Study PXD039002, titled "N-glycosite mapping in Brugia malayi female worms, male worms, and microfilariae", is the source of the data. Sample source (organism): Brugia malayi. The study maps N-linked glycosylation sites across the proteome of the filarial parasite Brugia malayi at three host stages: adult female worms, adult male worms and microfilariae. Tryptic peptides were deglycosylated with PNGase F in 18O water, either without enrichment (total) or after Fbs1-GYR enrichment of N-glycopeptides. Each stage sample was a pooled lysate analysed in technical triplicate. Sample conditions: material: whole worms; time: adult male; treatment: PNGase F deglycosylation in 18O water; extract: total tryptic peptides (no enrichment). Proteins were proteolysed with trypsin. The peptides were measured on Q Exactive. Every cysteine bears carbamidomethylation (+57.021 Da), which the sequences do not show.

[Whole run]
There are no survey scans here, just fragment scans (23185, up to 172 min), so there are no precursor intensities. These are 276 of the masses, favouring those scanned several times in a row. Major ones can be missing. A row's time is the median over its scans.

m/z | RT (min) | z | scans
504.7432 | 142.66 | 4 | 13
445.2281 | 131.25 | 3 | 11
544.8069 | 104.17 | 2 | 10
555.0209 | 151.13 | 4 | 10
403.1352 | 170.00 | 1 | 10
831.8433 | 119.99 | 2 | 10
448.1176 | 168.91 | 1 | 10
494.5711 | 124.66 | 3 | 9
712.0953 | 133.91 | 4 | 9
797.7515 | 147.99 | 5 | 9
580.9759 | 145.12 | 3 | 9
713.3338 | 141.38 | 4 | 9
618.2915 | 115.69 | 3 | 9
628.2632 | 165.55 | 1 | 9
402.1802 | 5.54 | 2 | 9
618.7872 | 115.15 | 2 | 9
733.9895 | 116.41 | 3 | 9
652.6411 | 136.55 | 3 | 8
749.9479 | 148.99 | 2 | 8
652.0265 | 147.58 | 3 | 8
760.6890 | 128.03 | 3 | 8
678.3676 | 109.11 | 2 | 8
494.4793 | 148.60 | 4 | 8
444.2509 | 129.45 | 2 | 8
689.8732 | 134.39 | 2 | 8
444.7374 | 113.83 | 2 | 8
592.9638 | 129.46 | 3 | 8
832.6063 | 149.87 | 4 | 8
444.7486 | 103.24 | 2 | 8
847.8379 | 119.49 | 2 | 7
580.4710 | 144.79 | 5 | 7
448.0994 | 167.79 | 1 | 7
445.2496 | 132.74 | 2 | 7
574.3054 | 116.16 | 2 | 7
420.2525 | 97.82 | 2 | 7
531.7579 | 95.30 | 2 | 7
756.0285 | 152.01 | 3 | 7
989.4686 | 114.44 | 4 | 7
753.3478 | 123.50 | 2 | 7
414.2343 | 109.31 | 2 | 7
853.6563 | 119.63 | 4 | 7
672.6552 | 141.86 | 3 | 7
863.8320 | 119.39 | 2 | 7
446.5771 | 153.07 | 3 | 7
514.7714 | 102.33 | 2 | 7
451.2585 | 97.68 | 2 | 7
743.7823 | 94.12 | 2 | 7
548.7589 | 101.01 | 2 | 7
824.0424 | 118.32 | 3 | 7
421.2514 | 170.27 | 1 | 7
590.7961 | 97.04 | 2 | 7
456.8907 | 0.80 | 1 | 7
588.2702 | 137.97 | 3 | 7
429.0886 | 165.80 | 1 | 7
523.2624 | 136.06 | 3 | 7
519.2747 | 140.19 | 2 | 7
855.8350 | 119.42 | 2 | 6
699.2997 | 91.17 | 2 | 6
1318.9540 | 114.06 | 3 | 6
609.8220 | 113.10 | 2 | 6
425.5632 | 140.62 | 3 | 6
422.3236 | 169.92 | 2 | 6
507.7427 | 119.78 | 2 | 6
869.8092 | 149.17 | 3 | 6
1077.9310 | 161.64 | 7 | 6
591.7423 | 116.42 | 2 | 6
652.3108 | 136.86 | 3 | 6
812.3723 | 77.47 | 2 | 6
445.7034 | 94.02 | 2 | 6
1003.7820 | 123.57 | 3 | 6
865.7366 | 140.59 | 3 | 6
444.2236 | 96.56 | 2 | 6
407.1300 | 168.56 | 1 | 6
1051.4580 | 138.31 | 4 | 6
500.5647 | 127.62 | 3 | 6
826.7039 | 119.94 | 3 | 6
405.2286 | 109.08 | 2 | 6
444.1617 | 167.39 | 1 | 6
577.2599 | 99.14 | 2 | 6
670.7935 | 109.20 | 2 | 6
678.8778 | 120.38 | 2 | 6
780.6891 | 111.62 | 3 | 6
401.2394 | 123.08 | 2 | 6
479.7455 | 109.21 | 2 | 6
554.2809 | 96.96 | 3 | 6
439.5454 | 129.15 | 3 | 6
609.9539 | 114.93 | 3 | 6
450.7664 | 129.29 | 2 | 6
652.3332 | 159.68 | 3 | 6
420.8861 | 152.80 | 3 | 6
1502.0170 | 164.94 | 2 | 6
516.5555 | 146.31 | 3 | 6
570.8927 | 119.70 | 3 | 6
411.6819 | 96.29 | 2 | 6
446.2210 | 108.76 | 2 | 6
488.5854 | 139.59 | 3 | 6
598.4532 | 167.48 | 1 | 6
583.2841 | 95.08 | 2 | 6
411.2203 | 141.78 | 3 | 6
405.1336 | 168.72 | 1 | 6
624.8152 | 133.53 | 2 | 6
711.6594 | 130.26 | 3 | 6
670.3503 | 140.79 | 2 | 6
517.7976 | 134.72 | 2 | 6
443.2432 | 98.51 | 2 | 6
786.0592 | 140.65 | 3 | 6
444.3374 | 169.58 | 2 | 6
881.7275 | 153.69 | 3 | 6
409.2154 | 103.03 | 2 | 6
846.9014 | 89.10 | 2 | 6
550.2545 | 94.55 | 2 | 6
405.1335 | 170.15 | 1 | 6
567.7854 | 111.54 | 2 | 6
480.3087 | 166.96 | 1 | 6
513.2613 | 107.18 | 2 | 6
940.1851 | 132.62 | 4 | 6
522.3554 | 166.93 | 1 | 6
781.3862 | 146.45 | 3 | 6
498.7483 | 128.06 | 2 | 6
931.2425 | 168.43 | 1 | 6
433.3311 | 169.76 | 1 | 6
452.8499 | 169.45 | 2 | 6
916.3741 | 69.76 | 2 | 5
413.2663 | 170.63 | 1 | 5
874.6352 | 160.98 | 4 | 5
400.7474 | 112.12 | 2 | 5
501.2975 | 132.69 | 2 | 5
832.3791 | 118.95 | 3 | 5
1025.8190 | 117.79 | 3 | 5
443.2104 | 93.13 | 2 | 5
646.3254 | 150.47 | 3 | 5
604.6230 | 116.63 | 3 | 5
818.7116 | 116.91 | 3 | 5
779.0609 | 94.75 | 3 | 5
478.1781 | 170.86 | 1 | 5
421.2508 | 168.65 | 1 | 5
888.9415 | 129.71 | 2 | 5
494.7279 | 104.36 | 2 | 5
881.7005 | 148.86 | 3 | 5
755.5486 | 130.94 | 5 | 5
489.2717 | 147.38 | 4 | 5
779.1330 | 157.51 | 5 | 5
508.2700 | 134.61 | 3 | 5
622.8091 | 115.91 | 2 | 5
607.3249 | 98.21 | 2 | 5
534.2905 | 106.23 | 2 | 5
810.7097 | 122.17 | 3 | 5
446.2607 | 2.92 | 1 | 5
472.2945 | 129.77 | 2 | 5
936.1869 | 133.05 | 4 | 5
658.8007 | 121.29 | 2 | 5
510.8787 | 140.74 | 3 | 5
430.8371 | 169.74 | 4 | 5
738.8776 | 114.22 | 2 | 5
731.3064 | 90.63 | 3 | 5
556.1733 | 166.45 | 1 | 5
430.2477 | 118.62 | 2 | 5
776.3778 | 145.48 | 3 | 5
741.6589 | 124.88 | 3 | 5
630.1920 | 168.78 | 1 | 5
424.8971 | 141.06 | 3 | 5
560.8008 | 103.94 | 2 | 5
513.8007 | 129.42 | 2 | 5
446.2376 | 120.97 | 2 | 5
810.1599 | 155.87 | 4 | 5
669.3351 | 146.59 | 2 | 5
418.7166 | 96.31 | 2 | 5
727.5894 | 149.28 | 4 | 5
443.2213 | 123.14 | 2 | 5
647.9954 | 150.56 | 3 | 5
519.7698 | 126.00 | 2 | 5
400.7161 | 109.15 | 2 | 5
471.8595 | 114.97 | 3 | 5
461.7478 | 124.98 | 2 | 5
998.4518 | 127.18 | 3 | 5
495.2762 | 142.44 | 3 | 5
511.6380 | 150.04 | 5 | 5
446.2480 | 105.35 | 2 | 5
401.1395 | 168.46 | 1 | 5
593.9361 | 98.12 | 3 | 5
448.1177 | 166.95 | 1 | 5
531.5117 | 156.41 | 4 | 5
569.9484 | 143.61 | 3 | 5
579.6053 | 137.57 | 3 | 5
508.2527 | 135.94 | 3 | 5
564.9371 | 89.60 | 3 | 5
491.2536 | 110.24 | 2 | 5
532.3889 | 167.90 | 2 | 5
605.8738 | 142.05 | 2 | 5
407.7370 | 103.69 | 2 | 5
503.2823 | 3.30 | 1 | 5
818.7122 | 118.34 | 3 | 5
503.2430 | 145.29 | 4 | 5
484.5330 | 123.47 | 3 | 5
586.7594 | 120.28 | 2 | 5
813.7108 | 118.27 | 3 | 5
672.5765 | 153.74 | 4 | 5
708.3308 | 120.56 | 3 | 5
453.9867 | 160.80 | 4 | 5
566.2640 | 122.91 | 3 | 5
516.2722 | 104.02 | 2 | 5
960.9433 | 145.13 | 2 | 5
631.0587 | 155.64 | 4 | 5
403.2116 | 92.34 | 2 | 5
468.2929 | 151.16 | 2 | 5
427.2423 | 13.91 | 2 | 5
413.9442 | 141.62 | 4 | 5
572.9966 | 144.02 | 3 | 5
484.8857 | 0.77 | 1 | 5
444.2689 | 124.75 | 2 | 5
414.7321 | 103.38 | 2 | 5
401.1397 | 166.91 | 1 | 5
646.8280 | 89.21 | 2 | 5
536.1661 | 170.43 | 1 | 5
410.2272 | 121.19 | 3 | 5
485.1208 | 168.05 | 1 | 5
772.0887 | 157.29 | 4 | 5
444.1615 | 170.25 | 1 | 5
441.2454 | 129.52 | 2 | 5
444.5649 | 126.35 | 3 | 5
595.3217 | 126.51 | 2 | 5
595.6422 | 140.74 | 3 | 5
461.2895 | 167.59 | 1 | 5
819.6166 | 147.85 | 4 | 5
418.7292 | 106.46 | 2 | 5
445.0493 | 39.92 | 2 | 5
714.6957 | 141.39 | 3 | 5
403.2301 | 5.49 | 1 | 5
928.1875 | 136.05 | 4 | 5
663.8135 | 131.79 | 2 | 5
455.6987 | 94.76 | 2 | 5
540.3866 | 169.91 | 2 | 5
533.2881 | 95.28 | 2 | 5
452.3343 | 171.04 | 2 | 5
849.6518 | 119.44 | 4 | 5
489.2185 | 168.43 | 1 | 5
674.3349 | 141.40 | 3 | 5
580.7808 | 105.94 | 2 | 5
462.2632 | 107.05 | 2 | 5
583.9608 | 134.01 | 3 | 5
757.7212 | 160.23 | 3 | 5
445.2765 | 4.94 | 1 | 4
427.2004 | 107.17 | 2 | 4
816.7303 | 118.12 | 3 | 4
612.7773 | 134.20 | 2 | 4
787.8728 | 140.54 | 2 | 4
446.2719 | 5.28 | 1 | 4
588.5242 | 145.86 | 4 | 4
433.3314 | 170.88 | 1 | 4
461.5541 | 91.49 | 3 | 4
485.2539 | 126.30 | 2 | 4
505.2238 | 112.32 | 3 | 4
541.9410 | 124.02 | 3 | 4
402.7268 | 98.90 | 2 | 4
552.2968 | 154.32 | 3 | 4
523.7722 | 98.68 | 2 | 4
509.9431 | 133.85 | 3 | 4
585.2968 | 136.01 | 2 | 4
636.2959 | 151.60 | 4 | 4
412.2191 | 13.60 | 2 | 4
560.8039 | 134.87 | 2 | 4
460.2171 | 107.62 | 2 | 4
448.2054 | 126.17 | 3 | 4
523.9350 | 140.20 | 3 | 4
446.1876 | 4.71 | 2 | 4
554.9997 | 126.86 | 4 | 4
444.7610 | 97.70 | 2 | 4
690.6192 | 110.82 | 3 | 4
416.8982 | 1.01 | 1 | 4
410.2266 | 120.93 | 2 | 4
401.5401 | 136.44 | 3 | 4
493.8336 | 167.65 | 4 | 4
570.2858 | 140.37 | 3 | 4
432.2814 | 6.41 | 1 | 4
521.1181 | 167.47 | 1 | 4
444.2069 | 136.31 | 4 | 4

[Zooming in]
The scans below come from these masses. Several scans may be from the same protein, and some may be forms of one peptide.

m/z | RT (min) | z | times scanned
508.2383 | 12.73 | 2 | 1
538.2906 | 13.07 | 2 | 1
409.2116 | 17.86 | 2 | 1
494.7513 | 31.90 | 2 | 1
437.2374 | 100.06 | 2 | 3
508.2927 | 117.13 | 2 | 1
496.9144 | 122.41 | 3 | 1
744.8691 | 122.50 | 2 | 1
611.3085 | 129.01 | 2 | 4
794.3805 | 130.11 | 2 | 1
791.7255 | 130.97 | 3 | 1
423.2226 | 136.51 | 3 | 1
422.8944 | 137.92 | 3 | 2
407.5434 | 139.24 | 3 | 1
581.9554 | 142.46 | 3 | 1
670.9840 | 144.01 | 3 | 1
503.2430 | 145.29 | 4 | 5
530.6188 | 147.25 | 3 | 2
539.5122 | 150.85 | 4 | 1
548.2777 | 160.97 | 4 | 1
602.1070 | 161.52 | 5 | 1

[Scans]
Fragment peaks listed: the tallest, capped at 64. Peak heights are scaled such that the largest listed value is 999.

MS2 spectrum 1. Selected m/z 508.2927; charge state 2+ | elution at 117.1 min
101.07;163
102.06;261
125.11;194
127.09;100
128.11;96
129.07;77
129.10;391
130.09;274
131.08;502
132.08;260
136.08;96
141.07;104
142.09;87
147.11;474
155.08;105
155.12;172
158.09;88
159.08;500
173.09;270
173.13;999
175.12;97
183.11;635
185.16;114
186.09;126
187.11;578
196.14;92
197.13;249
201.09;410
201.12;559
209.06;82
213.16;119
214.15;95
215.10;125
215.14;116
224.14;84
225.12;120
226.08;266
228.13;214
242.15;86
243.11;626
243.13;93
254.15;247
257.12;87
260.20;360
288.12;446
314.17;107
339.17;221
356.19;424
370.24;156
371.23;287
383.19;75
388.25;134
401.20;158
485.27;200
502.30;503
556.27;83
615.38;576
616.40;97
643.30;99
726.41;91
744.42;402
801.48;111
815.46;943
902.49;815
Ions assigned:
147.11	y1
260.20	y2
388.25	y3
502.30	y4
615.38	y5
744.42	y6
815.46	y7
902.49	y8
201.12	b2
401.20	b4
129.10	y1-H2O
130.09	y1-NH3
370.24	y3-H2O
371.23	y3-NH3
485.27	y4-NH3
726.41	y6-H2O
183.11	b2-H2O
254.15	b3-H2O
383.19	b4-H2O
173.13	a2
131.08	int(SA-CO)
141.07	int(SA-H2O)
159.08	int(SA)
173.09	int(AE-CO)
201.09	int(AE)
214.15	int(QL-CO)
215.14	int(EI-CO)
225.12	int(EI-H2O)
228.13	int(IN)
242.15	int(QL)
243.11	int(NQ)
243.13	int(EI)
288.12	int(SAE)
314.17	int(AEI)
356.19	int(INQ)
101.07	immonium Q
102.06	immonium E
Assignment: LSAEINQLK
How sure: 99%
From: Major antigen, putative (Bma-lfi-1.1, A0A4E9FCT2)

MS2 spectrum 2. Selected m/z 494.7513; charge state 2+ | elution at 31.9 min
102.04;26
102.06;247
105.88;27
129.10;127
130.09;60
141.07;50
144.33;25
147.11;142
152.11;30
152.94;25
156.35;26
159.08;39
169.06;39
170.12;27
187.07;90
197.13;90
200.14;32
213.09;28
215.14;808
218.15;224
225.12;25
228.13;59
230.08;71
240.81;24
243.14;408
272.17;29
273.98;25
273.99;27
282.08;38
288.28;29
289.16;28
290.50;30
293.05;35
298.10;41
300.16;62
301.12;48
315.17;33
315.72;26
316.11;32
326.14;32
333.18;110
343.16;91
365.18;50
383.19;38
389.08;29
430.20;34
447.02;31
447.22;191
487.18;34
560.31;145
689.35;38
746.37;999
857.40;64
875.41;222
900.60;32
Ions assigned:
147.11	y1
218.15	y2
333.18	y3
447.22	y4
560.31	y5
689.35	y6
746.37	y7
875.41	y8
243.14	b2
300.16	b3
129.10	y1-H2O
130.09	y1-NH3
200.14	y2-H2O
315.17	y3-H2O
430.20	y4-NH3
857.40	y8-H2O
225.12	b2-H2O
215.14	a2
159.08	int(EG-CO)
169.06	int(EG-H2O)
187.07	int(EG)
228.13	int(IN)
230.08	int(ND)
298.10	int(EGE-H2O)
301.12	int(NDA)
316.11	int(EGE)
343.16	int(IND)
102.06	immonium E
Assignment: LEGEINDAK
How sure: 99%
From: Major antigen, putative (Bma-lfi-1.1, A0A4E9FCT2)

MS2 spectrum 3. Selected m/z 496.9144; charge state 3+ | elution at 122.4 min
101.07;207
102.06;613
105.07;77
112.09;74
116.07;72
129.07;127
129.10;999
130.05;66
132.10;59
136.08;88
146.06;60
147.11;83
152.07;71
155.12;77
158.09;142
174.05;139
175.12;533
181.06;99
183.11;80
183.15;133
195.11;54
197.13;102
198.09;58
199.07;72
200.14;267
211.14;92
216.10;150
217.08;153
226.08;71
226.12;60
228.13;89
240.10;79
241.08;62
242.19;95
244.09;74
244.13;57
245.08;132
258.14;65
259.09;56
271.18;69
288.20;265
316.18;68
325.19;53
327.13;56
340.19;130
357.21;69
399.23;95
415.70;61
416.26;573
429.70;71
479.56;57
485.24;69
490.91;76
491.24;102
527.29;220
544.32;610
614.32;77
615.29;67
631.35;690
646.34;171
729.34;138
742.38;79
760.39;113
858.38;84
Ions assigned:
175.12	y1
288.20	y2
416.26	y3
544.32	y4
631.35	y5
316.18	y5^2+
760.39	y6
242.19	b2
357.21	b3
615.29	b5
729.34	b6
858.38	b7
429.70	b7^2+
158.09	y1-NH3
271.18	y2-NH3
399.23	y3-NH3
527.29	y4-NH3
614.32	y5-NH3
742.38	y6-H2O
340.19	b3-NH3
490.91	precursor-H2O^3+
198.09	int(SQ-H2O)
199.07	int(ES-H2O)
216.10	int(SQ)
217.08	int(ES)
226.08	int(EN-H2O)
241.08	int(EE-H2O)
244.09	int(EN)
244.13	int(KD)
245.08	int(DE)
259.09	int(EE)
101.07	immonium Q
102.06	immonium E
112.09	immonium R-NH3
491.24	precursor-H2O^3+ 13C
Assignment: LKDEENESQQIR
How sure: 95%
From: Major antigen, putative (Bma-lfi-1.1, A0A4E9FCT2)

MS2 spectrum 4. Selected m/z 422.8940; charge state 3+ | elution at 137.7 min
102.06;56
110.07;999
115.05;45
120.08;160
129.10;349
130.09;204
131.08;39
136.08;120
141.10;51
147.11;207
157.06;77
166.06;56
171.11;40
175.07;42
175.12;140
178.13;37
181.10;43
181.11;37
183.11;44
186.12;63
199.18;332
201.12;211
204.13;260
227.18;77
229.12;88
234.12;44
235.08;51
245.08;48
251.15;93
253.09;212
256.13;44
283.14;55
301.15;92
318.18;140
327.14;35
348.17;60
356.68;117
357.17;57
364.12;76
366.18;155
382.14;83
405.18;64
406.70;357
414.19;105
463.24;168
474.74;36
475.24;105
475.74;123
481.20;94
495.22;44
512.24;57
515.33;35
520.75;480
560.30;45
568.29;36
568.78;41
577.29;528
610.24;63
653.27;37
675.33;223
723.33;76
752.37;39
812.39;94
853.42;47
Ions assigned:
147.11	y1
204.13	y2
318.18	y3
560.30	y5
675.33	y6
812.39	y7
406.70	y7^2+
463.24	y8^2+
520.75	y9^2+
577.29	y10^2+
227.18	b2
129.10	y1-H2O
130.09	y1-NH3
186.12	y2-H2O
301.15	y3-NH3
512.24	y9-NH3^2+
568.29	y10-H2O^2+
568.78	y10-NH3^2+
199.18	a2
201.12	int(ID-CO)
229.12	int(ID)
245.08	int(DE)
251.15	int(LH)
253.09	int(HD)
364.12	int(HDE-H2O)
366.18	int(DLH)
382.14	int(HDE)
481.20	int(DLHD)
495.22	int(LHDE)
102.06	immonium E
110.07	immonium H
Assignment: IIDLHDEINGK
How sure: 99%
From: Major antigen, putative (Bma-lfi-1.1, A0A4E9FCT2)

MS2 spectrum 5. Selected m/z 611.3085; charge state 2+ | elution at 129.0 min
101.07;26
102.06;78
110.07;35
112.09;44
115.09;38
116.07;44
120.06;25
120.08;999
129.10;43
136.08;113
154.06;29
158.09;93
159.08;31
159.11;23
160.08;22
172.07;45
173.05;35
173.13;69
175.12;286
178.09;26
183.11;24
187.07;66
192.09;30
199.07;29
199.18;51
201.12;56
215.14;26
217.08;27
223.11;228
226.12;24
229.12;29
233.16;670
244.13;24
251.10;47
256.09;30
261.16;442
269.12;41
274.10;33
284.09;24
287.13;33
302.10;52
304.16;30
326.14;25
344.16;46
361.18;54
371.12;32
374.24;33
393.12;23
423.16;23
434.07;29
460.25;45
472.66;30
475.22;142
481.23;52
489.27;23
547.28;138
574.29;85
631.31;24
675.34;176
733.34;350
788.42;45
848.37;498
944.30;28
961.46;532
Ions assigned:
175.12	y1
304.16	y2
361.18	y3
460.25	y4
547.28	y5
733.34	y7
848.37	y8
961.46	y9
481.23	y9^2+
261.16	b2
374.24	b3
489.27	b4
158.09	y1-NH3
287.13	y2-NH3
344.16	y3-NH3
233.16	a2
159.08	int(GE-CO)
173.05	int(DG)
187.07	int(GE)
199.07	int(ES-H2O)
201.12	int(ID-CO)
217.08	int(ES)
226.12	int(SVG-H2O)
229.12	int(ID)
244.13	int(SVG)
256.09	int(GES-H2O)
274.10	int(GES)
284.09	int(DGE-H2O)
302.10	int(DGE)
102.06	immonium E
112.09	immonium R-NH3
120.08	immonium F
Assignment: FLIDGESVGER
How sure: 99%
From: Major antigen, putative (Bma-lfi-1.1, A0A4E9FCT2)

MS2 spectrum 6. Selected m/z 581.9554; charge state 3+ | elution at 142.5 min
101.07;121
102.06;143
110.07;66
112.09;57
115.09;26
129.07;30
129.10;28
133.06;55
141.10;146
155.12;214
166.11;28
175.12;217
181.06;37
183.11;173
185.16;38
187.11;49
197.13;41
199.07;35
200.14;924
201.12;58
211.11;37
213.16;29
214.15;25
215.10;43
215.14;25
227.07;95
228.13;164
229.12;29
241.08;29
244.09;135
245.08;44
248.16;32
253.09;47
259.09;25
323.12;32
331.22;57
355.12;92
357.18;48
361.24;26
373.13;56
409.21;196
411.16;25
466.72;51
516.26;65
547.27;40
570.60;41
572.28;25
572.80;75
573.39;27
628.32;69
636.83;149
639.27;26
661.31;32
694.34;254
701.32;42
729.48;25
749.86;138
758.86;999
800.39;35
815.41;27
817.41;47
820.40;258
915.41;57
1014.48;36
Ions assigned:
175.12	y1
331.22	y2
166.11	y2^2+
817.41	y6
409.21	y6^2+
466.72	y7^2+
516.26	y8^2+
572.80	y9^2+
636.83	y10^2+
694.34	y11^2+
758.86	y12^2+
815.41	y13^2+
228.13	b2
357.18	b3
572.28	y4-NH3
701.32	y5-NH3
800.39	y6-NH3
915.41	y7-NH3
1014.48	y8-NH3
628.32	y10-NH3^2+
749.86	y12-H2O^2+
211.11	b2-NH3
200.14	a2
185.16	int(LV-CO)
187.11	int(VD-CO)
201.12	int(VE-CO)
213.16	int(LV)
215.10	int(VD)
227.07	int(ED-H2O)
229.12	int(VE)
241.08	int(EE-H2O)
244.09	int(DQ)
245.08	int(ED)
259.09	int(EE)
355.12	int(EDQ-H2O)
373.13	int(EDQ)
101.07	immonium Q
102.06	immonium E
112.09	immonium R-NH3
Assignment: NIEDQLVDVEEERR
How sure: 99%
From: Major antigen, putative (Bma-lfi-1.1, A0A4E9FCT2)

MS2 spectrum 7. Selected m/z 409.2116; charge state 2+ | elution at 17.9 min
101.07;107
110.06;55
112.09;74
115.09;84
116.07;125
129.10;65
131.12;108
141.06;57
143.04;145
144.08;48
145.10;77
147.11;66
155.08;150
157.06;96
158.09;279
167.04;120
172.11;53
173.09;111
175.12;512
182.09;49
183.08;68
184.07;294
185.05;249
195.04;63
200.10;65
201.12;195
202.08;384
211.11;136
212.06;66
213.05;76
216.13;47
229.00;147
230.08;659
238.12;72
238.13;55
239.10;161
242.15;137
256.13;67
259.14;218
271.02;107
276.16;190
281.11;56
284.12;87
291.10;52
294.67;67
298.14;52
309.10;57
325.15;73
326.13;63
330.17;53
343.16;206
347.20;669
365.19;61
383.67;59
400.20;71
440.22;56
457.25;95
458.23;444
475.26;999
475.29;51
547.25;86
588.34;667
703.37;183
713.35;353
Ions assigned:
175.12	y1
276.16	y2
347.20	y3
475.26	y4
238.13	y4^2+
588.34	y5
294.67	y5^2+
703.37	y6
230.08	b2
343.16	b3
158.09	y1-NH3
259.14	y2-NH3
330.17	y3-NH3
457.25	y4-H2O
458.23	y4-NH3
212.06	b2-H2O
213.05	b2-NH3
325.15	b3-H2O
326.13	b3-NH3
202.08	a2
400.20	precursor-H2O^2+
145.10	int(AT-CO)
155.08	int(AT-H2O)
172.11	int(QA-CO)
173.09	int(AT)
200.10	int(QA)
242.15	int(LQ)
101.07	immonium Q
112.09	immonium R-NH3
Assignment: NDLQATR
How sure: 99%
From: Major antigen, putative (Bma-lfi-1.1, A0A4E9FCT2)

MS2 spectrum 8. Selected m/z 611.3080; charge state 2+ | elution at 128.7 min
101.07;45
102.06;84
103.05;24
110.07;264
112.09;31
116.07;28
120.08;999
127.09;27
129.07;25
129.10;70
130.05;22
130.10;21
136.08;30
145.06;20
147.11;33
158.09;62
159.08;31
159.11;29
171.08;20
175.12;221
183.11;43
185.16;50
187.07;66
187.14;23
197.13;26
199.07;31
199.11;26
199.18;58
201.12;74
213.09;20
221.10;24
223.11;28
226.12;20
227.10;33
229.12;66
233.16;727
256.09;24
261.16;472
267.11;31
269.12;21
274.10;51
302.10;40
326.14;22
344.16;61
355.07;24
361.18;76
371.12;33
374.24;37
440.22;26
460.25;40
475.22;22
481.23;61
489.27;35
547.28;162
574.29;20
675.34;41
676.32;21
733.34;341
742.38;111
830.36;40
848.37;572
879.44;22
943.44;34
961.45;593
The same precursor as scan 5 and at about the same time. The peaks in common include scan 5's y1, y3, y4, y5, y7, y8, y9 and y9^2+.
Ions assigned:
175.12	y1
361.18	y3
460.25	y4
547.28	y5
676.32	y6
733.34	y7
848.37	y8
961.45	y9
481.23	y9^2+
261.16	b2
374.24	b3
489.27	b4
675.34	b6
158.09	y1-NH3
344.16	y3-NH3
830.36	y8-H2O
943.44	y9-H2O
233.16	a2
159.08	int(GE-CO)
187.07	int(GE)
201.12	int(ID-CO)
229.12	int(ID)
256.09	int(GES-H2O)
274.10	int(GES)
302.10	int(DGE)
102.06	immonium E
112.09	immonium R-NH3
120.08	immonium F
Assignment: FLIDGESVGER
How sure: 99%
From: Major antigen, putative (Bma-lfi-1.1, A0A4E9FCT2)

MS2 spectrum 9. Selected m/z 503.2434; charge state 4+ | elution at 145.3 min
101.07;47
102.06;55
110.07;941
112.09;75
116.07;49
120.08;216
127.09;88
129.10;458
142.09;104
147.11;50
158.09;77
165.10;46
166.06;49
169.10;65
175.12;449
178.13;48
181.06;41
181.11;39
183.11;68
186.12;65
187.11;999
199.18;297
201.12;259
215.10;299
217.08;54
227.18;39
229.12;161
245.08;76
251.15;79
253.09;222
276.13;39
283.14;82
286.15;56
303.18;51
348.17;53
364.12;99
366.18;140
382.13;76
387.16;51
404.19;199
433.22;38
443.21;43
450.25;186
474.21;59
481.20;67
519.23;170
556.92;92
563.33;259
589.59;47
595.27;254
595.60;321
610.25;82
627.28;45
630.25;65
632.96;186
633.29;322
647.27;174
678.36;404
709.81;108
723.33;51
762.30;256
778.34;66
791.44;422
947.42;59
Compared with scan 4, this peptide measures about 743.28 Da heavier. The peaks in common include that scan's b2. Moved by the same mass, divided by the ion's charge: scan 4's y2 to 947.42 (y8 here), y7^2+ to 778.34 (y13^2+ here).
Ions assigned:
175.12	y1
404.19	y3
647.27	y5
762.30	y6
947.42	y8
474.21	y8^2+
709.81	y12^2+
778.34	y13^2+
556.92	y14^3+
595.27	y15^3+
632.96	y16^3+
227.18	b2
158.09	y1-NH3
387.16	y3-NH3
630.25	y5-NH3
199.18	a2
364.12	int(HDE-H2O)
366.18	int(DLH)
382.13	int(HDE)
481.20	int(DLHD)
101.07	immonium Q
102.06	immonium E
110.07	immonium H
112.09	immonium R-NH3
595.60	y15^3+ 13C
633.29	y16^3+ 13C
Assignment: IIDLHDEINGKDQDNDR
How sure: 99%
From: Major antigen, putative (Bma-lfi-1.1, A0A4E9FCT2)
Looks chimeric with: DVLDIFQR, 2+, precursor 503.27. Ions: b2 215.10, y2 303.18, b4 443.21, y3 450.25, y4 563.33, y5 678.36, y6 791.44

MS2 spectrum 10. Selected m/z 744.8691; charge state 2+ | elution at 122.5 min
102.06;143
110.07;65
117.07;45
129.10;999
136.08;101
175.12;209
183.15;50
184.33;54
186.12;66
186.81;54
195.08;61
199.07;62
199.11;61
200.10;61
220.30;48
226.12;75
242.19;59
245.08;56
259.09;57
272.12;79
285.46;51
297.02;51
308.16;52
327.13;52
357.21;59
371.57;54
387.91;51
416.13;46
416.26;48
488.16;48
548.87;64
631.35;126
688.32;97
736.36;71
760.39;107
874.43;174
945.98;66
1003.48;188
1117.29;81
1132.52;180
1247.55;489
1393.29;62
The same neutral mass as scan 3, in a different charge state and at about the same time. Recurring here: that scan's b2, b3, y1, y3, y5 and y6.
Ions assigned:
175.12	y1
416.26	y3
631.35	y5
760.39	y6
874.43	y7
1003.48	y8
1132.52	y9
1247.55	y10
688.32	y11^2+
242.19	b2
357.21	b3
736.36	precursor-NH3^2+
488.16	int(DEEN)
102.06	immonium E
Assignment: LKDEENESQQIR
How sure: 99%
From: Major antigen, putative (Bma-lfi-1.1, A0A4E9FCT2)

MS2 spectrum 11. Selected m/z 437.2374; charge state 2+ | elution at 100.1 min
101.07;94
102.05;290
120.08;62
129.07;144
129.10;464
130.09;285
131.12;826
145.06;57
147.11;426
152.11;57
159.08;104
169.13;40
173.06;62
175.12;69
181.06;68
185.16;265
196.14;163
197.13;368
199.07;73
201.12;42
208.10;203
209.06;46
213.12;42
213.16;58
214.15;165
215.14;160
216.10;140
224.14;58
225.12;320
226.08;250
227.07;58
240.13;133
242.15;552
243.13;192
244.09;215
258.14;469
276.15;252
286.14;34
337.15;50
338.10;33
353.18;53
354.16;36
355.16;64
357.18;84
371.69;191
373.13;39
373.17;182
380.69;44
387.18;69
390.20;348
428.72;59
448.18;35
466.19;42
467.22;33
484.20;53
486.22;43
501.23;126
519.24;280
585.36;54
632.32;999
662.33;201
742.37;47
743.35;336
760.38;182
Ions assigned:
147.11	y1
276.15	y2
390.20	y3
519.24	y4
632.32	y5
760.38	y6
380.69	y6^2+
242.15	b2
129.10	y1-H2O
130.09	y1-NH3
258.14	y2-H2O
373.17	y3-NH3
501.23	y4-H2O
742.37	y6-H2O
743.35	y6-NH3
371.69	y6-H2O^2+
224.14	b2-H2O
225.12	b2-NH3
214.15	a2
428.72	precursor-NH3^2+
215.14	int(IE-CO)
216.10	int(EN-CO)
226.08	int(EN-H2O)
243.13	int(IE)
244.09	int(EN)
357.18	int(IEN)
373.13	int(ENE)
486.22	int(IENE)
101.07	immonium Q
102.05	immonium E
Assignment: LQIENEK
How sure: 99%
From: Major antigen, putative (Bma-lfi-1.1, A0A4E9FCT2)

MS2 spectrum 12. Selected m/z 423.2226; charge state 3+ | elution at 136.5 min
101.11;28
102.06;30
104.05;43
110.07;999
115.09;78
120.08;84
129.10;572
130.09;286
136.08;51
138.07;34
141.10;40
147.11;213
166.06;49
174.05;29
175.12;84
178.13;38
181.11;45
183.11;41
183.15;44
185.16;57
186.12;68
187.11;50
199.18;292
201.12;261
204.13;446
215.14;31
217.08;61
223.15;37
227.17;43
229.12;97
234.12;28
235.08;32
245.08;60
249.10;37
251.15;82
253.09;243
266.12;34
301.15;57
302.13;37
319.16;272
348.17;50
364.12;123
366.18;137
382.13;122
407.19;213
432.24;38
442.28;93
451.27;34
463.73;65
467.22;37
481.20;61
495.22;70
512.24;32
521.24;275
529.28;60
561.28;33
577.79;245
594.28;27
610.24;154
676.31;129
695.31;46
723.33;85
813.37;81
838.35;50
Relative to scan 4, the neutral mass is about 0.99 Da heavier. Shared peaks include scan 4's b2, y1 and y2. Shifted by that mass, divided by the ion's charge: that scan's y3 to 319.16, y5 to 561.28, y6 to 676.31, y7 to 813.37, y7^2+ to 407.19.
Ions assigned:
147.11	y1
204.13	y2
319.16	y3
432.24	y4
561.28	y5
676.31	y6
813.37	y7
407.19	y7^2+
463.73	y8^2+
521.24	y9^2+
577.79	y10^2+
227.17	b2
129.10	y1-H2O
130.09	y1-NH3
186.12	y2-H2O
187.11	y2-NH3
301.15	y3-H2O
302.13	y3-NH3
512.24	y9-H2O^2+
199.18	a2
201.12	int(ID-CO)
217.08	int(DE-CO)
223.15	int(LH-CO)
229.12	int(ID)
245.08	int(DE)
251.15	int(LH)
253.09	int(HD)
364.12	int(HDE-H2O)
366.18	int(DLH)
382.13	int(HDE)
481.20	int(DLHD)
495.22	int(LHDE)
101.11	immonium K
102.06	immonium E
110.07	immonium H
Assignment: IIDLHDEIN(deam)GK
How sure: 99%
From: Major antigen, putative (Bma-lfi-1.1, A0A4E9FCT2)

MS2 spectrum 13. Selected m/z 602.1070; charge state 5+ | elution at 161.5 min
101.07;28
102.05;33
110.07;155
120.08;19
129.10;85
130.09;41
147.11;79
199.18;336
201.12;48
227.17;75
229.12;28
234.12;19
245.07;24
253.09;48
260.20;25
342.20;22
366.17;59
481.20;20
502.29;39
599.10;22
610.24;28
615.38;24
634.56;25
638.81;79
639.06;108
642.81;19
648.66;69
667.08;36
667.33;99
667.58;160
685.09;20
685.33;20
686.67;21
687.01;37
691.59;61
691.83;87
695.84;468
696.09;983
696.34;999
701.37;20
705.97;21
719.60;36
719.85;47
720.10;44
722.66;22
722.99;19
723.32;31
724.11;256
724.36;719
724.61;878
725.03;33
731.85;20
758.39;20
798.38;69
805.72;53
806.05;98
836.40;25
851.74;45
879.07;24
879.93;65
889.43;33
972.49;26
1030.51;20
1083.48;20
Against scan 1, this peptide measures about 1990.93 Da heavier. The peaks in common include that scan's y1, y2, y4 and y5.
Ions assigned:
147.11	y1
260.20	y2
502.29	y4
615.38	y5
758.39	y13^2+
879.93	y15^2+
972.49	y17^2+
648.66	y17^3+
686.67	y18^3+
805.72	y21^3+
227.17	b2
342.20	b3
836.40	b7
129.10	y1-H2O
130.09	y1-NH3
199.18	a2
101.07	immonium Q
102.05	immonium E
110.07	immonium H
687.01	y18^3+ 13C
806.05	y21^3+ 13C
Assignment: IIDLHDEINGKDQDNDRLSAEINQLK
How sure: 90%
From: Major antigen, putative (Bma-lfi-1.1, A0A4E9FCT2)

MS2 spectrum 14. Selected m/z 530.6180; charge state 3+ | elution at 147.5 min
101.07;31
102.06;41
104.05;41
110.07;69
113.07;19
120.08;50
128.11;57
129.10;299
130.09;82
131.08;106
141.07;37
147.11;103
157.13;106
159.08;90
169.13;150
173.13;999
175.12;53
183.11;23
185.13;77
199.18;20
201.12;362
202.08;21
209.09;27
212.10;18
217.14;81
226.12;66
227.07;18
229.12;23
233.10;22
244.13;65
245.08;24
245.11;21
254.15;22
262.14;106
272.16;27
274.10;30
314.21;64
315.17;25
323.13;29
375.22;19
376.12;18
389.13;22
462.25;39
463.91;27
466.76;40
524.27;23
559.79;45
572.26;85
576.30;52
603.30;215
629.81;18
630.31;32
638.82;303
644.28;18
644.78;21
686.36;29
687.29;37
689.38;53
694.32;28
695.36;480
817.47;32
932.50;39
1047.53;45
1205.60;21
Ions assigned:
147.11	y1
262.14	y2
375.22	y3
462.25	y4
576.30	y5
689.38	y6
817.47	y7
932.50	y8
466.76	y8^2+
1047.53	y9
524.27	y9^2+
559.79	y10^2+
1205.60	y11
603.30	y11^2+
638.82	y12^2+
695.36	y13^2+
463.91	y13^3+
201.12	b2
314.21	b3
129.10	y1-H2O
130.09	y1-NH3
244.13	y2-H2O
245.11	y2-NH3
629.81	y12-H2O^2+
630.31	y12-NH3^2+
686.36	y13-H2O^2+
183.11	b2-H2O
173.13	a2
131.08	int(AS-CO)
141.07	int(AS-H2O)
157.13	int(LA-CO)
159.08	int(AS)
185.13	int(LA)
202.08	int(NS)
229.12	int(LD)
254.15	int(LAS-H2O)
272.16	int(LAS)
274.10	int(SAD)
315.17	int(INS)
389.13	int(SADD)
Assignment: SLLASADDKINSLDK
How sure: 99%
From: Major antigen, putative (Bma-lfi-1.1, A0A4E9FCT2)

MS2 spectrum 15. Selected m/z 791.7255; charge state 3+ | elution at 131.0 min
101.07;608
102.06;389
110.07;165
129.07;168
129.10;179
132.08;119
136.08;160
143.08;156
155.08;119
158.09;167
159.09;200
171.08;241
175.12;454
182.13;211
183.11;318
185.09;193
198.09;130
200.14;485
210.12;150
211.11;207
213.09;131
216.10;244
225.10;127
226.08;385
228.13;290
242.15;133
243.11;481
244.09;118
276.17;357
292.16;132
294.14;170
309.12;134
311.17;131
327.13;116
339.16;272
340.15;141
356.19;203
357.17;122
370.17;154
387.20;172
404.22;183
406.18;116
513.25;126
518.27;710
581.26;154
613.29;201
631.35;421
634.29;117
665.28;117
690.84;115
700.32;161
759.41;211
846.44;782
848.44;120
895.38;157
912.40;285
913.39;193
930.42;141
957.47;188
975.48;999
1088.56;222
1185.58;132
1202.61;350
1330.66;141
Ions assigned:
175.12	y1
276.17	y2
404.22	y3
518.27	y4
631.35	y5
759.41	y6
846.44	y7
975.48	y8
1088.56	y9
1202.61	y10
1330.66	y11
228.13	b2
357.17	b3
700.32	b6
930.42	b8
158.09	y1-NH3
387.20	y3-NH3
957.47	y8-H2O
1185.58	y10-NH3
210.12	b2-H2O
211.11	b2-NH3
339.16	b3-H2O
340.15	b3-NH3
581.26	b5-H2O
912.40	b8-H2O
913.39	b8-NH3
101.07	a1
200.14	a2
198.09	int(SQ-H2O)
216.10	int(SQ)
226.08	int(EN-H2O)
242.15	int(IQ)
243.11	int(NQ)
244.09	int(EN)
356.19	int(IQN)
102.06	immonium E
Assignment: QVENQTETIQNLESQLNQTR
How sure: 99%
From: Major antigen, putative (Bma-lfi-1.1, A0A4E9FCT2)

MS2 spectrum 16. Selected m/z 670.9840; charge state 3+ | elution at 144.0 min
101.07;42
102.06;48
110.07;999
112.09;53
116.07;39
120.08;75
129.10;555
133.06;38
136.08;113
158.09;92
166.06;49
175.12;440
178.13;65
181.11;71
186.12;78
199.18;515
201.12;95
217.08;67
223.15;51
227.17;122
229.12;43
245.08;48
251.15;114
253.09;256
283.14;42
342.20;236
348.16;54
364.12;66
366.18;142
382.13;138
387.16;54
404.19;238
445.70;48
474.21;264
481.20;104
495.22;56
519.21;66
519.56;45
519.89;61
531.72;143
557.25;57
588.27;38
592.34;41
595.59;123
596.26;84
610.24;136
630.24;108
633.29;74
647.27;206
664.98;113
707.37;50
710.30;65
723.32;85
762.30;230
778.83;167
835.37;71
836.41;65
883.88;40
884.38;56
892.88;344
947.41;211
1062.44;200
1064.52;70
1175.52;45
Compared with scan 9, the neutral mass is about 0.99 Da heavier. Shared peaks include that scan's b2, y1, y3, y5, y6, y8 and y8^2+. Shifted by that mass, divided by the ion's charge: scan 9's y12^2+ to 710.30, y13^2+ to 778.83, y14^3+ to 557.25, y15^3+ to 595.59, y16^3+ to 633.29.
Ions assigned:
175.12	y1
404.19	y3
519.21	y4
647.27	y5
762.30	y6
445.70	y7^2+
947.41	y8
474.21	y8^2+
1062.44	y9
531.72	y9^2+
1175.52	y10
588.27	y10^2+
710.30	y12^2+
778.83	y13^2+
835.37	y14^2+
557.25	y14^3+
892.88	y15^2+
595.59	y15^3+
633.29	y16^3+
227.17	b2
342.20	b3
592.34	b5
707.37	b6
836.41	b7
1064.52	b9
158.09	y1-NH3
387.16	y3-NH3
630.24	y5-NH3
883.88	y15-H2O^2+
884.38	y15-NH3^2+
199.18	a2
664.98	precursor-H2O^3+
186.12	int(GK)
201.12	int(ID-CO)
217.08	int(DE-CO)
223.15	int(LH-CO)
229.12	int(ID)
245.08	int(DE)
251.15	int(LH)
253.09	int(HD)
364.12	int(HDE-H2O)
366.18	int(DLH)
382.13	int(HDE)
481.20	int(DLHD)
495.22	int(LHDE)
101.07	immonium Q
102.06	immonium E
110.07	immonium H
112.09	immonium R-NH3
Assignment: IIDLHDEIN(deam)GKDQDNDR
How sure: 99%
From: Major antigen, putative (Bma-lfi-1.1, A0A4E9FCT2)

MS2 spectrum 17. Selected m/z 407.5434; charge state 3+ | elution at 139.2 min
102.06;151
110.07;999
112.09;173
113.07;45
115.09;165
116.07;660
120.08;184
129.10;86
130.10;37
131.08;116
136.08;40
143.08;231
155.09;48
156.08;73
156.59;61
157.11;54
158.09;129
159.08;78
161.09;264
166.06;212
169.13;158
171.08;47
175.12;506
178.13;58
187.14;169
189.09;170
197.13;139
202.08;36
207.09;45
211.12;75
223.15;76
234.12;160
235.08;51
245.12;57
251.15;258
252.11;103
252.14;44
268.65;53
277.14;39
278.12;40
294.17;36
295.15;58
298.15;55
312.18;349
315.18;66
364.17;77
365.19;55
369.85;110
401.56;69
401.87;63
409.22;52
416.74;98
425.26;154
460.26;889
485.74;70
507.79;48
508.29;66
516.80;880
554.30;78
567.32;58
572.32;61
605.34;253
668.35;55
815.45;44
Ions assigned:
175.12	y1
312.18	y2
156.59	y2^2+
425.26	y3
554.30	y4
668.35	y5
485.74	y8^2+
369.85	y9^3+
251.15	b2
365.19	b3
277.14	b5^2+
157.11	y1-H2O
158.09	y1-NH3
294.17	y2-H2O
295.15	y2-NH3
268.65	y4-H2O^2+
223.15	a2
401.87	precursor-NH3^3+
102.06	immonium E
110.07	immonium H
112.09	immonium R-NH3
Assignment: IHNSTNEIHR
How sure: 99%
From: Major antigen, putative (Bma-lfi-1.1, A0A4E9FCT2)

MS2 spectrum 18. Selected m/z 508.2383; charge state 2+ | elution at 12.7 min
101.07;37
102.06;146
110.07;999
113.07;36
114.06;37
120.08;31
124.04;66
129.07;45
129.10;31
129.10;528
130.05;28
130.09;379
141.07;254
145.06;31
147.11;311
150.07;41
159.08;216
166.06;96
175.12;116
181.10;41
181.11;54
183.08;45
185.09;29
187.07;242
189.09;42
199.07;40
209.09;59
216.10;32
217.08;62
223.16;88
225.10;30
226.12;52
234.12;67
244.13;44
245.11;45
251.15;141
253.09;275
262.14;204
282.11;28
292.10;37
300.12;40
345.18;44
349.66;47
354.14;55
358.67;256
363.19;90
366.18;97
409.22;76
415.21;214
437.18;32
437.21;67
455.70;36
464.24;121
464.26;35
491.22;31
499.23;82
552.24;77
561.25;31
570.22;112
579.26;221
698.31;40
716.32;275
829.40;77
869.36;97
Ions assigned:
147.11	y1
262.14	y2
363.19	y3
464.24	y4
579.26	y5
716.32	y6
358.67	y6^2+
829.40	y7
415.21	y7^2+
187.07	b2
437.21	b4
552.24	b5
869.36	b8
129.10	y1-H2O
130.09	y1-NH3
244.13	y2-H2O
245.11	y2-NH3
345.18	y3-H2O
561.25	y5-H2O
698.31	y6-H2O
349.66	y6-H2O^2+
159.08	a2
409.22	a4
499.23	precursor-H2O^2+
189.09	int(DT-CO)
199.07	int(DT-H2O)
217.08	int(DT)
223.16	int(LH-CO)
225.10	int(HD-CO)
251.15	int(LH)
253.09	int(HD)
354.14	int(HDT)
366.18	int(LHD)
102.06	immonium E
110.07	immonium H
Assignment: GELHDTTDK
How sure: 99%
From: Major antigen, putative (Bma-lfi-1.1, A0A4E9FCT2)

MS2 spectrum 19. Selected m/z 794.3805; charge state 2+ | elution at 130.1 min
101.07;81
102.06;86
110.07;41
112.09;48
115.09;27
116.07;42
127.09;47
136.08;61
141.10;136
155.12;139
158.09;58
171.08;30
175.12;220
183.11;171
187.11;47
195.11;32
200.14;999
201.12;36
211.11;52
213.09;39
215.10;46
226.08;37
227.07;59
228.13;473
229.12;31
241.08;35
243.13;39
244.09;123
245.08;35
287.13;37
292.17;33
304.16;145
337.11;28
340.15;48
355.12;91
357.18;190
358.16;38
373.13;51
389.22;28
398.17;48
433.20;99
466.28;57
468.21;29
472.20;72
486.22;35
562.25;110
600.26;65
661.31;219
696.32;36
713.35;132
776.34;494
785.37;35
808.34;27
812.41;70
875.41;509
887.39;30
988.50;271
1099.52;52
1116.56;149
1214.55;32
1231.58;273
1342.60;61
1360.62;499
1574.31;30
Relative to scan 6, the neutral mass is about 156.10 Da lighter. The peaks in common include that scan's b2, b3 and y1. Shifted by that mass: that scan's y6 to 661.31 (y5 here).
Ions assigned:
175.12	y1
304.16	y2
433.20	y3
562.25	y4
661.31	y5
776.34	y6
875.41	y7
988.50	y8
1116.56	y9
1231.58	y10
1360.62	y11
228.13	b2
357.18	b3
472.20	b4
600.26	b5
713.35	b6
812.41	b7
158.09	y1-NH3
287.13	y2-NH3
1099.52	y9-NH3
1214.55	y10-NH3
211.11	b2-NH3
340.15	b3-NH3
696.32	b6-NH3
200.14	a2
785.37	precursor-H2O^2+
187.11	int(VD-CO)
201.12	int(VE-CO)
215.10	int(VD)
227.07	int(ED-H2O)
229.12	int(VE)
243.13	int(IE)
244.09	int(DQ)
245.08	int(ED)
355.12	int(EDQ-H2O)
358.16	int(IED)
373.13	int(EDQ)
486.22	int(IEDQ)
101.07	immonium Q
102.06	immonium E
112.09	immonium R-NH3
Assignment: NIEDQLVDVEEER
How sure: 99%
From: Major antigen, putative (Bma-lfi-1.1, A0A4E9FCT2)

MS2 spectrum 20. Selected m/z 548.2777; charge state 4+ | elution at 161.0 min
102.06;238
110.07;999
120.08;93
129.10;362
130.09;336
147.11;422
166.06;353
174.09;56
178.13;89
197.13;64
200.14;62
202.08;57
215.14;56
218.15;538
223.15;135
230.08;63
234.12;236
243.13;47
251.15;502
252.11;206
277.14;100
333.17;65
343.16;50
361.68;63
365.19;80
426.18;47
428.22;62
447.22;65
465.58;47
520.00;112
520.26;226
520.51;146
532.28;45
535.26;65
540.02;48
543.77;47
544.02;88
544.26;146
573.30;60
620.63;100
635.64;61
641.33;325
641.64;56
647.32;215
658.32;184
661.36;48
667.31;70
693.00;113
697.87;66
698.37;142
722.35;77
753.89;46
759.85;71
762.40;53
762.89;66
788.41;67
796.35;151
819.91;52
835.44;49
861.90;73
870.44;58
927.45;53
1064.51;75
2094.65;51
Against scan 17, this peptide measures about 969.47 Da heavier. Recurring here: that scan's b2, b3 and b5^2+. Shifted by that mass, divided by the ion's charge: scan 17's y2^2+ to 641.33 (y11^2+ here), y9^3+ to 693.00 (y18^3+ here).
Ions assigned:
147.11	y1
218.15	y2
333.17	y3
447.22	y4
641.33	y11^2+
697.87	y12^2+
465.58	y12^3+
762.40	y13^2+
647.32	y17^3+
693.00	y18^3+
520.00	y18^4+
251.15	b2
365.19	b3
277.14	b5^2+
667.31	b6
796.35	b7
544.26	b14^3+
658.32	b17^3+
129.10	y1-H2O
130.09	y1-NH3
200.14	y2-H2O
535.26	b5-H2O
223.15	a2
543.77	precursor-H2O^4+
544.02	precursor-NH3^4+
174.09	int(NS-CO)
202.08	int(NS)
215.14	int(EI-CO)
230.08	int(ND)
243.13	int(EI)
252.11	int(HN)
343.16	int(IND)
102.06	immonium E
110.07	immonium H
520.26	y18^4+ 13C
520.51	y18^4+ 13C2
762.89	y13^2+ 13C
Assignment: IHNSTNEIHRLEGEINDAK
How sure: 99%
From: Major antigen, putative (Bma-lfi-1.1, A0A4E9FCT2)

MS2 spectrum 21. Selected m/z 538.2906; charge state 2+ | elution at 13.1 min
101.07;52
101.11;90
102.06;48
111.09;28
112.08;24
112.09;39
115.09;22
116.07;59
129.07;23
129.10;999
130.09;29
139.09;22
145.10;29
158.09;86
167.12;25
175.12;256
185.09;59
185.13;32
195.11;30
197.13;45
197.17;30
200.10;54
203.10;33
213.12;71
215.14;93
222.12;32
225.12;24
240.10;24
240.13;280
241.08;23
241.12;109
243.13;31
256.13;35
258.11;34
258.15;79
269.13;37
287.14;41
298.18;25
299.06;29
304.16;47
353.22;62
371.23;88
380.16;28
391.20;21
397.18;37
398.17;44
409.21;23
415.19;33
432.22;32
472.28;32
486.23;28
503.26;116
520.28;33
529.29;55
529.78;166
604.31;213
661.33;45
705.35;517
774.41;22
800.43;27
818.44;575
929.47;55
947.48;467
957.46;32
Ions assigned:
175.12	y1
304.16	y2
432.22	y3
503.26	y4
604.31	y5
705.35	y6
818.44	y7
947.48	y8
258.15	b2
371.23	b3
472.28	b4
158.09	y1-NH3
287.14	y2-NH3
415.19	y3-NH3
486.23	y4-NH3
800.43	y7-H2O
929.47	y8-H2O
240.13	b2-H2O
241.12	b2-NH3
353.22	b3-H2O
101.11	a1
529.29	precursor-H2O^2+
529.78	precursor-NH3^2+
185.09	int(TT-H2O)
197.13	int(IT-H2O)
200.10	int(AQ)
203.10	int(TT)
215.14	int(IT)
225.12	int(EI-H2O)
240.10	int(QE-H2O)
243.13	int(EI)
258.11	int(QE)
101.07	immonium Q
102.06	immonium E
112.09	immonium R-NH3
Assignment: KEITTAQER
How sure: 99%
From: Major antigen, putative (Bma-lfi-1.1, A0A4E9FCT2)

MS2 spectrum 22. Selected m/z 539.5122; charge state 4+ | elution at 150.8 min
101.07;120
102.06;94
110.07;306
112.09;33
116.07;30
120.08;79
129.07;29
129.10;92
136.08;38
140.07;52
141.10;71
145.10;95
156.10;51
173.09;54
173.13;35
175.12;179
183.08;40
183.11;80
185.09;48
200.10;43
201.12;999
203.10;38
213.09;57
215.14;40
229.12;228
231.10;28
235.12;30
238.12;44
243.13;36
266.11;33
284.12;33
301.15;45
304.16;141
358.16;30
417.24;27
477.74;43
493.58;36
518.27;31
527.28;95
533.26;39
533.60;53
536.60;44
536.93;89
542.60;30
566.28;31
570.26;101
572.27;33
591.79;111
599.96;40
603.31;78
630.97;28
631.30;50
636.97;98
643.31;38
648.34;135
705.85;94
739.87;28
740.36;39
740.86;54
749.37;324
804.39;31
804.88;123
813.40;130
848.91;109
Ions assigned:
175.12	y1
304.16	y2
570.26	y4
477.74	y7^2+
527.28	y8^2+
591.79	y9^2+
648.34	y10^2+
705.85	y11^2+
749.37	y12^2+
813.40	y13^2+
542.60	y13^3+
848.91	y14^2+
566.28	y14^3+
599.96	y15^3+
229.12	b2
358.16	b3
518.27	y8-H2O^2+
740.36	y12-H2O^2+
804.39	y13-H2O^2+
804.88	y13-NH3^2+
201.12	a2
145.10	int(TA-CO)
173.09	int(TA)
200.10	int(AQ)
203.10	int(ET-CO)
213.09	int(ET-H2O)
215.14	int(LE-CO)
231.10	int(ET)
243.13	int(LE)
301.15	int(TAQ)
101.07	immonium Q
102.06	immonium E
110.07	immonium H
112.09	immonium R-NH3
740.86	y12-H2O^2+ 13C
Assignment: DLETAQSDLEVLRDHEER
How sure: 99%
From: Major antigen, putative (Bma-lfi-1.1, A0A4E9FCT2)

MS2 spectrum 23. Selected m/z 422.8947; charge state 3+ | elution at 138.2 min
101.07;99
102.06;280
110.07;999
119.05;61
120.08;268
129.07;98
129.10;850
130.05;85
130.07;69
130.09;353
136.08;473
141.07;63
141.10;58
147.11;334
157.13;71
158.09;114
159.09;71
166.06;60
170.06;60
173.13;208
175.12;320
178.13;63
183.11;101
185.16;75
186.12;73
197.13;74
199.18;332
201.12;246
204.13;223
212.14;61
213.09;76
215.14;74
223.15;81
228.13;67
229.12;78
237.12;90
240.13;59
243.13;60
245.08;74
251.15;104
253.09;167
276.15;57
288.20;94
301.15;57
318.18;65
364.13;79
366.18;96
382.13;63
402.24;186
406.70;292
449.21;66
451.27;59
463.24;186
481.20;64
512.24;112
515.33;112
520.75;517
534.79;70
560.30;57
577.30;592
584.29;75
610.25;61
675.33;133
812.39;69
The same precursor as scan 4. Recurring here: scan 4's y3, y5, y6, y7, y7^2+, y8^2+, y9^2+ and y10^2+.
Ions assigned:
147.11	y1
204.13	y2
318.18	y3
560.30	y5
675.33	y6
812.39	y7
406.70	y7^2+
463.24	y8^2+
520.75	y9^2+
577.30	y10^2+
129.10	y1-H2O
130.09	y1-NH3
186.12	y2-H2O
301.15	y3-NH3
512.24	y9-NH3^2+
199.18	a2
201.12	int(ID-CO)
215.14	int(EI-CO)
223.15	int(LH-CO)
228.13	int(IN)
229.12	int(ID)
243.13	int(EI)
245.08	int(DE)
251.15	int(LH)
253.09	int(HD)
364.13	int(HDE-H2O)
366.18	int(DLH)
382.13	int(HDE)
481.20	int(DLHD)
102.06	immonium E
110.07	immonium H
Assignment: IIDLHDEINGK
How sure: 99%
From: Major antigen, putative (Bma-lfi-1.1, A0A4E9FCT2)

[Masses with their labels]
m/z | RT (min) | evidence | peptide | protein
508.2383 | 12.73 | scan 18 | GELHDTTDK | Bma-lfi-1.1
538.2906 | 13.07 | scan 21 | KEITTAQER | Bma-lfi-1.1
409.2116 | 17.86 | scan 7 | NDLQATR | Bma-lfi-1.1
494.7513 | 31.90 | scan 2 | LEGEINDAK | Bma-lfi-1.1
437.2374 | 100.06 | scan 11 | LQIENEK | Bma-lfi-1.1
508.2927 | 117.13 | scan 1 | LSAEINQLK | Bma-lfi-1.1
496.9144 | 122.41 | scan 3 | LKDEENESQQIR | Bma-lfi-1.1
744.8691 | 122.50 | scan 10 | LKDEENESQQIR | Bma-lfi-1.1
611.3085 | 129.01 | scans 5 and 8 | FLIDGESVGER | Bma-lfi-1.1
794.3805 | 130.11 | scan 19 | NIEDQLVDVEEER | Bma-lfi-1.1
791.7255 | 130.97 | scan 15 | QVENQTETIQNLESQLNQTR | Bma-lfi-1.1
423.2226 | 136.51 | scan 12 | IIDLHDEIN(deam)GK | Bma-lfi-1.1
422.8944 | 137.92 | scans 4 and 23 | IIDLHDEINGK | Bma-lfi-1.1
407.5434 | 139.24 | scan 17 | IHNSTNEIHR | Bma-lfi-1.1
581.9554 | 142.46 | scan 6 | NIEDQLVDVEEERR | Bma-lfi-1.1
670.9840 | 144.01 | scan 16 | IIDLHDEIN(deam)GKDQDNDR | Bma-lfi-1.1
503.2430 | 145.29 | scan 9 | IIDLHDEINGKDQDNDR | Bma-lfi-1.1
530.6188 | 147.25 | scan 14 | SLLASADDKINSLDK | Bma-lfi-1.1
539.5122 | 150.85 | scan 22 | DLETAQSDLEVLRDHEER | Bma-lfi-1.1
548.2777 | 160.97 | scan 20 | IHNSTNEIHRLEGEINDAK | Bma-lfi-1.1
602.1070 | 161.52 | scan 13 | IIDLHDEINGKDQDNDRLSAEINQLK | Bma-lfi-1.1

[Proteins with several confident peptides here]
- Scans 1, 2, 3, 4, 5, 6, 7, 8, 9, 10, 11, 12, 13, 14, 15, 16, 17, 18, 19, 20, 21, 22 and 23: 18 peptides of Major antigen, putative (Bma-lfi-1.1, A0A4E9FCT2). These scans cover residues 896-921, 924-930, 933-941, 1029-1035, 1050-1064, 1073-1091, 1187-1215, 1334-1344, 1416-1429, 1490-1507 and 1519-1530 of its 2029 residues.